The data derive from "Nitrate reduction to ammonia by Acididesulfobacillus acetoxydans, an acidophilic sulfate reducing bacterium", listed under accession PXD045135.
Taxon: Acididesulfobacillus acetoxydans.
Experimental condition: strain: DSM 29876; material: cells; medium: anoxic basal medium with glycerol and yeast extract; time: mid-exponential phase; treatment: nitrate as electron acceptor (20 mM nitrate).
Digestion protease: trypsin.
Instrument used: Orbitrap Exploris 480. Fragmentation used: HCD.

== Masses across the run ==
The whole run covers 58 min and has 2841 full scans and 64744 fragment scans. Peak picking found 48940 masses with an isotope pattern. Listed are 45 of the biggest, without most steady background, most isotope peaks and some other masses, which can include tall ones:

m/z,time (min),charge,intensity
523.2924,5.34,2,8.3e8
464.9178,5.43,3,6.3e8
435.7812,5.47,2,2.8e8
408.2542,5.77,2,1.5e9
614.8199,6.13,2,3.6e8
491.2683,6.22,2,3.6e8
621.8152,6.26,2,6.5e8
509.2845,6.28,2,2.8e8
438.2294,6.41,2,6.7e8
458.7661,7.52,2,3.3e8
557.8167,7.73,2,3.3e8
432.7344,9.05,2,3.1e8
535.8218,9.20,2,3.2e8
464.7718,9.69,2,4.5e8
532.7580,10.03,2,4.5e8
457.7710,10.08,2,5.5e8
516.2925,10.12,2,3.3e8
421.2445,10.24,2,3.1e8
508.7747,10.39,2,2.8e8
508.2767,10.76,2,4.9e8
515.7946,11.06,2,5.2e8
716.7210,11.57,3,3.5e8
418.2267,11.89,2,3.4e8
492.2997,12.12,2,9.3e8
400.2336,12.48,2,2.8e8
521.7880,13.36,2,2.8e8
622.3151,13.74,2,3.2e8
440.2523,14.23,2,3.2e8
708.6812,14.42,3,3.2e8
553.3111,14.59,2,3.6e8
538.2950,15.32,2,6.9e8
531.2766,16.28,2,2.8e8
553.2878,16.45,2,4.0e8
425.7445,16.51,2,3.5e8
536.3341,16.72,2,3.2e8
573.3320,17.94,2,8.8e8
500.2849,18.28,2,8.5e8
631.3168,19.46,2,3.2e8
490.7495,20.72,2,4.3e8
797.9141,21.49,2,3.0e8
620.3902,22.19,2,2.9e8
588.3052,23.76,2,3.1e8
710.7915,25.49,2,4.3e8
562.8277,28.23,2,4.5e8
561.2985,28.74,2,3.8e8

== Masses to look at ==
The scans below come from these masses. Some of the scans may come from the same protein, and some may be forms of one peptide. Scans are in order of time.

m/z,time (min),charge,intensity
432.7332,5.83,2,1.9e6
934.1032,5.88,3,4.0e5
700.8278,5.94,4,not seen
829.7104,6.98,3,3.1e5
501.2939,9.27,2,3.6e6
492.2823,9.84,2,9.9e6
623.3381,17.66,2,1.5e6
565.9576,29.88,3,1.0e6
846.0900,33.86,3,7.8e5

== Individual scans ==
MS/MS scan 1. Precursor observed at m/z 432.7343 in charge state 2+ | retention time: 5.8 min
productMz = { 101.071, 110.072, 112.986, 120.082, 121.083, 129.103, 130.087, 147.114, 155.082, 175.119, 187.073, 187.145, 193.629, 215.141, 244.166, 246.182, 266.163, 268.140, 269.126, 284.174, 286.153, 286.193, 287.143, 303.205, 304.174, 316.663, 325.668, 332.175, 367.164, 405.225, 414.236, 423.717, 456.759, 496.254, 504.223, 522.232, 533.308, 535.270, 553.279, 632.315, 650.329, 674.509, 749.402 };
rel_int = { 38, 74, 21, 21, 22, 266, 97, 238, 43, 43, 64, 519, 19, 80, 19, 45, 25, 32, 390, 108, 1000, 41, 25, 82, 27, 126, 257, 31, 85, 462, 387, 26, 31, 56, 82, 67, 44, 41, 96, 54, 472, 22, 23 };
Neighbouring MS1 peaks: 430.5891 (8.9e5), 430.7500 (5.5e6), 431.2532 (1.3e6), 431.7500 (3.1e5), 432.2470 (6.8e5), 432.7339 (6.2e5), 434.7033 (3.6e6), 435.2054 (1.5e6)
Fragment annotation:
147.114	y1
284.174	y2
496.254	y4
553.279	y5
650.329	y6
325.668	y6^2
215.141	b2
129.103	y1-H2O
130.087	y1-NH3
266.163	y2-H2O
535.270	y5-H2O
268.140	y5-H2O^2
632.315	y6-H2O
316.663	y6-H2O^2
187.145	a2
367.164	internal PGPD
504.223	internal PGPDH
110.072	immonium H
Possible identities:
  TLPGPDHK [0.99]
From: Antifreeze-like/N-acetylneuraminic acid synthase C-terminal (DEACI_2064, A0A8S0WRA5)

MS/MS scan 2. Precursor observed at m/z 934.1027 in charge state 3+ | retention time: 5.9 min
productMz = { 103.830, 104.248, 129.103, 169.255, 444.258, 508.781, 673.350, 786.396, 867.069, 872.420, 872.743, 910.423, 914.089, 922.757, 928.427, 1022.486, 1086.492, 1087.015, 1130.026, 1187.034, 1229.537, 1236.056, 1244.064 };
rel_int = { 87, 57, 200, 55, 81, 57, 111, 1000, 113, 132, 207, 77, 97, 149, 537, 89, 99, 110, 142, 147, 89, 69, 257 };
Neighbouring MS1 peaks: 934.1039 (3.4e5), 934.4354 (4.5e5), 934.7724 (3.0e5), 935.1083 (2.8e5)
Fragment annotation:
444.258	y7^2
508.781	y8^2
673.350	y12^2
786.396	y14^2
1086.492	y19^2
1130.026	y20^2
1187.034	y21^2
1244.064	y22^2
910.423	y24^3
1229.537	b11
928.427	parent-NH3^3
Possible identities:
  ANKNNSENQNDPENAGSEGKEERLR [0.90]
From: NAD synthase (DEACI_2545, A0A8S0Y3A7)

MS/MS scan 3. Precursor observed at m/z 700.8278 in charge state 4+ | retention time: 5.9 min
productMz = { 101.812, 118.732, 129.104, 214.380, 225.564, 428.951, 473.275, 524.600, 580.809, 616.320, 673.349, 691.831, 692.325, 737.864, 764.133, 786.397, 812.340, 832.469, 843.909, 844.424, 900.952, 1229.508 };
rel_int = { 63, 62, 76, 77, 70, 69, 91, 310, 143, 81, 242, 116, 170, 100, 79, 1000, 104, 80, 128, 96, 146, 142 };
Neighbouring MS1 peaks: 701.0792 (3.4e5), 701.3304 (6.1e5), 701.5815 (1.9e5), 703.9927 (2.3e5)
Fragment annotation:
580.809	y10^2
616.320	y11^2
673.349	y12^2
737.864	y13^2
786.397	y14^2
524.600	y14^3
843.909	y15^2
1229.508	b11
812.340	b15-NH3^2
Possible identities:
  ANKNNSENQNDPENAGSEGKEERLR [0.90]
From: NAD synthase (DEACI_2545, A0A8S0Y3A7)

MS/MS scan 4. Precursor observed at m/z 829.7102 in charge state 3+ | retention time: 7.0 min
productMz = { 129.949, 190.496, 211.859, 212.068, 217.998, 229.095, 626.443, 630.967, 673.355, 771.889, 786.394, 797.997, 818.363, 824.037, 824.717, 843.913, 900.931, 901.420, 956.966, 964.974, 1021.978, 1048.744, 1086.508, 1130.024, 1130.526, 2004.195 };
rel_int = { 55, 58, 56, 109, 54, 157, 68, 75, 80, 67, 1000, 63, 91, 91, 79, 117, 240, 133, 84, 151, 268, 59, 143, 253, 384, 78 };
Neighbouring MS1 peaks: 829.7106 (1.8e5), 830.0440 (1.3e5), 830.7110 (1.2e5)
Against scan 3, the neutral mass is about 313.17 Da lighter. Shared peaks include scan 3's y12^2, y14^2 and y15^2.
Fragment annotation:
673.355	y12^2
786.394	y14^2
843.913	y15^2
900.931	y16^2
964.974	y17^2
1021.978	y18^2
1086.508	y19^2
1130.024	y20^2
229.095	b2
212.068	b2-NH3
824.037	parent-NH3^3
1130.526	y20^2 M+1
Possible identities:
  NNSENQNDPENAGSEGKEERLR [0.90]
From: NAD synthase (DEACI_2545, A0A8S0Y3A7)

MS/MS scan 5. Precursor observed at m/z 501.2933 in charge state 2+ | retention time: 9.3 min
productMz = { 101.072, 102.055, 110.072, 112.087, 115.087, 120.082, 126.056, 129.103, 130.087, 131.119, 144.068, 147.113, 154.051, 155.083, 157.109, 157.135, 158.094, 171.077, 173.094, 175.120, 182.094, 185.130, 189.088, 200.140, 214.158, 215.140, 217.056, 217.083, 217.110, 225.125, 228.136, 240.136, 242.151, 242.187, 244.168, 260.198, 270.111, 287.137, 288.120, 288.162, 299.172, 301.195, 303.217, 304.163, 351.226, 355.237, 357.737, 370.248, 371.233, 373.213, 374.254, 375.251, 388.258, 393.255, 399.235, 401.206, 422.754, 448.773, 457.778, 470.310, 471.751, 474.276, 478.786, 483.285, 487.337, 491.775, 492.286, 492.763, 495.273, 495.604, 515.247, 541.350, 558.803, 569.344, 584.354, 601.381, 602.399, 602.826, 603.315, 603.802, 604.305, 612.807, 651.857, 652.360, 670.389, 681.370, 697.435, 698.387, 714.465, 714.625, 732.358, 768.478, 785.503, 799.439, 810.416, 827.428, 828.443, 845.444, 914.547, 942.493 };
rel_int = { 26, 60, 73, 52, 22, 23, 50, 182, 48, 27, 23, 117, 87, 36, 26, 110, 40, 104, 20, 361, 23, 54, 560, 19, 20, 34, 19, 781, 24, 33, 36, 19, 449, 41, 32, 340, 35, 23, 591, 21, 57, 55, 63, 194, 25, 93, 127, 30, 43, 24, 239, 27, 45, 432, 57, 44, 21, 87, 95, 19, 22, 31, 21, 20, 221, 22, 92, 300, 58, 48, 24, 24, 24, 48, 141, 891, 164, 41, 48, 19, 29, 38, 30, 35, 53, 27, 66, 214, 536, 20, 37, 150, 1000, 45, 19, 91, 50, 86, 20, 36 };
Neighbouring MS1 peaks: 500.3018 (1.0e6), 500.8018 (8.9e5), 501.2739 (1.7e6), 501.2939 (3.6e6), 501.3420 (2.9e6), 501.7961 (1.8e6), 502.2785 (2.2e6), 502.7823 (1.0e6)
Fragment annotation:
175.120	y1
303.217	y2
374.254	y3
487.337	y4
601.381	y5
301.195	y5^2
714.465	y6
357.737	y6^2
785.503	y7
393.255	y7^2
914.547	y8
457.778	y8^2
217.083	b2
288.120	b3
401.206	b4
515.247	b5
157.109	y1-H2O
158.094	y1-NH3
470.310	y4-NH3
584.354	y5-NH3
697.435	y6-NH3
768.478	y7-NH3
448.773	y8-H2O^2
270.111	b3-H2O
189.088	a2
373.213	a4
492.286	parent-H2O^2
157.135	internal AL-CO
185.130	internal AL
200.140	internal AK
228.136	internal LN
299.172	internal ALN
102.055	immonium E
112.087	immonium R-NH3
Possible identities:
  SEALNLAKR [0.99]
From: NAD synthase (DEACI_2545, A0A8S0Y3A7)
Looks chimeric with: RLEGLEER (2+, m/z 501.27): y2 304.163, b3 399.235, b5 569.344, y5 603.315, b6 698.387, y6 732.358, b7 827.428, y7 845.444

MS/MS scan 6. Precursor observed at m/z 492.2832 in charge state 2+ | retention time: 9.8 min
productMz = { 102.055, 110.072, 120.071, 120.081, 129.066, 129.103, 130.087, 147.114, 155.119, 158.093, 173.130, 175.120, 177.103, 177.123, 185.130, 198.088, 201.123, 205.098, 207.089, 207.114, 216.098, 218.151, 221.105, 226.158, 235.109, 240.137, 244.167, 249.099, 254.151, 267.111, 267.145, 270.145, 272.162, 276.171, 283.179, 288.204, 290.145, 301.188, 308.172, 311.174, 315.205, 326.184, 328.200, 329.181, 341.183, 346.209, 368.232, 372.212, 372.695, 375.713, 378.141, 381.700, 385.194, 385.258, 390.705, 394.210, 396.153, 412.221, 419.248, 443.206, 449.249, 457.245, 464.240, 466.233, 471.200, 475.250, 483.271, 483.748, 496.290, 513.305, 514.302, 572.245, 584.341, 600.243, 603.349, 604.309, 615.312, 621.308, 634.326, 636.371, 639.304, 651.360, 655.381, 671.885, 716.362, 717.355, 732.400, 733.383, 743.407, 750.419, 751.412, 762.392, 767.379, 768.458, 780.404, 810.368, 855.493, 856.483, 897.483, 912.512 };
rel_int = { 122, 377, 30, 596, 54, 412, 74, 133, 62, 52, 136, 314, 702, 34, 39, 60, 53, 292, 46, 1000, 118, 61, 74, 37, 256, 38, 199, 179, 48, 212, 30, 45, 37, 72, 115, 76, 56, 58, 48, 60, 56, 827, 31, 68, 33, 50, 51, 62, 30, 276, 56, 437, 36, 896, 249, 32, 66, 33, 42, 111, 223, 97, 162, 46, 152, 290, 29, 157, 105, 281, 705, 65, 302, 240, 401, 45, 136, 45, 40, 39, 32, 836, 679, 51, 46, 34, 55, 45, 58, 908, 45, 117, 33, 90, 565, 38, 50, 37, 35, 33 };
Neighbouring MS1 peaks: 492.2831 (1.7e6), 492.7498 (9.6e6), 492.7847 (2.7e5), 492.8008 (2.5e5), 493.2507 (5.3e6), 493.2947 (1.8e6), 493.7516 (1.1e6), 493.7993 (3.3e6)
Fragment annotation:
147.114	y1
244.167	y2
315.205	y3
513.305	y5
584.341	y6
655.381	y7
768.458	y8
855.493	y9
912.512	y10
129.066	b2
216.098	b3
329.181	b4
129.103	y1-H2O
130.087	y1-NH3
226.158	y2-H2O
419.248	y9-H2O^2
198.088	b3-H2O
311.174	b4-H2O
301.188	a4
483.271	parent-H2O^2
Possible identities:
  AGSLAAPTAPK [0.90]
From: Antifreeze-like/N-acetylneuraminic acid synthase C-terminal (DEACI_2064, A0A8S0WRA5)
Looks chimeric with: GFEHEPLR (2+, m/z 492.75): y1 175.120, b2 205.098, y2 288.204, y3 385.258, b4 471.200, y4 514.302, b5 600.243, y5 651.360, y6 780.404

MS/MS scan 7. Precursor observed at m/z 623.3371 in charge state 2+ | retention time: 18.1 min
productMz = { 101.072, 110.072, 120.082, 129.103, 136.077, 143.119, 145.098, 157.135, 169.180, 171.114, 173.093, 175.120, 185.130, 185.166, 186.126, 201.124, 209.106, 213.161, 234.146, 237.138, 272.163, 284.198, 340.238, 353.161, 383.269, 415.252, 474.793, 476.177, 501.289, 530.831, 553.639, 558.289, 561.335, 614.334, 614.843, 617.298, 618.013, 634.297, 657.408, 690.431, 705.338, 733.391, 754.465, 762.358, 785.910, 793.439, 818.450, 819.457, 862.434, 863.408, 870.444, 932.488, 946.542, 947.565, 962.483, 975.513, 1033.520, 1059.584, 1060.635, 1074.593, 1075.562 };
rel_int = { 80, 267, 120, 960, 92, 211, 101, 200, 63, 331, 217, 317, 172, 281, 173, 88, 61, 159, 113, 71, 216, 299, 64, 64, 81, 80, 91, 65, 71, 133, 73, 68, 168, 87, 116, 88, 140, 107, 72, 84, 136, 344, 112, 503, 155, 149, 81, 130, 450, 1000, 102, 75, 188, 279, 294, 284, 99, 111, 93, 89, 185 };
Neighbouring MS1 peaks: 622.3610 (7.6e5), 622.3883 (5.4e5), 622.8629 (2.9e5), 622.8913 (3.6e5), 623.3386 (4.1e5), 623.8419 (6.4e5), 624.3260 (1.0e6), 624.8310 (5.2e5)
Fragment annotation:
175.120	y1
634.297	y5
705.338	y6
762.358	y7
863.408	y8
962.483	y9
1075.562	y10
171.114	b2
284.198	b3
383.269	b4
143.119	a2
614.334	parent-H2O^2
101.072	immonium Q
Possible identities:
  AVLVTGAMQAER [0.99]
From: NAD synthase (DEACI_2545, A0A8S0Y3A7)

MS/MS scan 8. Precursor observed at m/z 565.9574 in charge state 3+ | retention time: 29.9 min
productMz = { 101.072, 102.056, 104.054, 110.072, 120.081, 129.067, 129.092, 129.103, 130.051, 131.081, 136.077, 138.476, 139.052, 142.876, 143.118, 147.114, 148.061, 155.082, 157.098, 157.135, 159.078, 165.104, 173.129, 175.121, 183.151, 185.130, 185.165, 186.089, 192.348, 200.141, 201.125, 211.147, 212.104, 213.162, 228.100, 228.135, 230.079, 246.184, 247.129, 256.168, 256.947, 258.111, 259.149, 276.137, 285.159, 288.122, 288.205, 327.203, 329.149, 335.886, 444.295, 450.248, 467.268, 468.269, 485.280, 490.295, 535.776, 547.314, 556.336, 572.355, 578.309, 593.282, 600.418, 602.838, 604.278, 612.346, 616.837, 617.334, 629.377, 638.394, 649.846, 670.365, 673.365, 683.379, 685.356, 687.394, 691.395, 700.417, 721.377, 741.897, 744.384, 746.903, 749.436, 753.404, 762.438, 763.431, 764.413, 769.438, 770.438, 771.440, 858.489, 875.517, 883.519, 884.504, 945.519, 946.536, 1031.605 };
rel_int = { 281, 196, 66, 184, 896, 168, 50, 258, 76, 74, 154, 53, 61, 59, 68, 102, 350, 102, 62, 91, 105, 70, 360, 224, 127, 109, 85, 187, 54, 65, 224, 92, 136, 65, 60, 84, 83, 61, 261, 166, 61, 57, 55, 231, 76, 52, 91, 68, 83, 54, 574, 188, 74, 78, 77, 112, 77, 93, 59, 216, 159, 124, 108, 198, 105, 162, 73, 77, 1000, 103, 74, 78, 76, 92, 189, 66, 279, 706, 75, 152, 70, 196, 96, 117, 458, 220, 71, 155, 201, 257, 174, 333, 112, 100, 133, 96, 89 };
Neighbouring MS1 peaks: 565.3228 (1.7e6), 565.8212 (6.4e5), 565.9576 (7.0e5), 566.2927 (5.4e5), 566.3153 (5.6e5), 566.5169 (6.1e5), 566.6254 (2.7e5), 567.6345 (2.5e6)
Fragment annotation:
175.121	y1
288.205	y2
444.295	y4
572.355	y5
629.377	y6
700.417	y7
858.489	y9
945.519	y10
129.067	b2
276.137	b3
604.278	b6
612.346	y6-NH3
683.379	y7-NH3
101.072	a2
285.159	internal QGV
329.149	internal QEA
102.056	immonium E
120.081	immonium F
Possible identities:
  GAFQEAFSSAAGQGVLR [0.99]
From: Antifreeze-like/N-acetylneuraminic acid synthase C-terminal (DEACI_2064, A0A8S0WRA5)

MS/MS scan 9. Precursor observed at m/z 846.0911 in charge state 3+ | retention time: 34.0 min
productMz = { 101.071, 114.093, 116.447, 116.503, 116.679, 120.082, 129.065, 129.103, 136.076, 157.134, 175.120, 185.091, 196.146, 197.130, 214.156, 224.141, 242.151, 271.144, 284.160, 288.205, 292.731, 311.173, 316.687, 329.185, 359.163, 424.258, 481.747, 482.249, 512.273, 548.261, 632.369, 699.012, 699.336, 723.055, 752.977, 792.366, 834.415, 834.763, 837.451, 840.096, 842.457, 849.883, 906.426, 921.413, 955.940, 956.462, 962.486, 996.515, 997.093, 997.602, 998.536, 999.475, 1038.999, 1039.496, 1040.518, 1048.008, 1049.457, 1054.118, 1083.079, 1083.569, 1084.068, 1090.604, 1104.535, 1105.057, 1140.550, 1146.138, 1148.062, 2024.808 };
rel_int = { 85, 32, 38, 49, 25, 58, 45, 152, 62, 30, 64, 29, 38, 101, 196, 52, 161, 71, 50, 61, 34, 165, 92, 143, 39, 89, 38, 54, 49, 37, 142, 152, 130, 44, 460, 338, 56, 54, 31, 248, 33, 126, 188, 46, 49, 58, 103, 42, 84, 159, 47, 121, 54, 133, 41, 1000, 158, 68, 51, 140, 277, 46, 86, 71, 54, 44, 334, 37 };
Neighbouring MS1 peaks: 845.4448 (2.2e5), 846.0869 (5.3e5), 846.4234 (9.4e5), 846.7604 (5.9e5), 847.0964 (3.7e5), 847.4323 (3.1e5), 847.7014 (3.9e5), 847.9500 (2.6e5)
Fragment annotation:
175.120	y1
632.369	y5
316.687	y5^2
962.486	y8
481.747	y8^2
792.366	y14^2
849.883	y15^2
906.426	y16^2
999.475	y18^2
1048.008	y19^2
1148.062	y21^2
242.151	b2
329.185	b3
1104.535	b20^2
1038.999	y19-H2O^2
1039.496	y19-NH3^2
224.141	b2-H2O
311.173	b3-H2O
424.258	b4-H2O
101.071	a1
214.156	a2
840.096	parent-H2O^3
185.091	internal PS
284.160	internal PSV
512.273	internal PSVLD
120.082	immonium F
Possible identities:
  QLSLPSVLDGTNFSDQSDFRPGR [0.99]
From: NAD synthase (DEACI_2545, A0A8S0Y3A7)

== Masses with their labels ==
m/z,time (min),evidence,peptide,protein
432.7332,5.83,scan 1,TLPGPDHK,Antifreeze-like/N-acetylneuraminic acid synthase C-terminal (A0A8S0WRA5)
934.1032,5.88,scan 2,ANKNNSENQNDPENAGSEGKEERLR,NAD synthase (A0A8S0Y3A7)
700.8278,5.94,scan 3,ANKNNSENQNDPENAGSEGKEERLR,NAD synthase (A0A8S0Y3A7)
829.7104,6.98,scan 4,NNSENQNDPENAGSEGKEERLR,NAD synthase (A0A8S0Y3A7)
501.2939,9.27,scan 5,SEALNLAKR,NAD synthase (A0A8S0Y3A7)
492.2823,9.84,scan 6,AGSLAAPTAPK,Antifreeze-like/N-acetylneuraminic acid synthase C-terminal (A0A8S0WRA5)
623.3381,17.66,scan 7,AVLVTGAMQAER,NAD synthase (A0A8S0Y3A7)
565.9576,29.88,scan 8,GAFQEAFSSAAGQGVLR,Antifreeze-like/N-acetylneuraminic acid synthase C-terminal (A0A8S0WRA5)
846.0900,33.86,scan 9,QLSLPSVLDGTNFSDQSDFRPGR,NAD synthase (A0A8S0Y3A7)

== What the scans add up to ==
- Scans 1, 6 and 8: 3 peptides of Antifreeze-like/N-acetylneuraminic acid synthase C-terminal (DEACI_2064, A0A8S0WRA5). These scans cover residues 45-55, 236-252 and 319-326 of its 426 residues.
- Scans 2, 3, 4, 5, 7 and 9: 5 peptides of NAD synthase (DEACI_2545, A0A8S0Y3A7). These scans cover residues 2-26, 62-73, 76-84 and 127-149 of its 283 residues.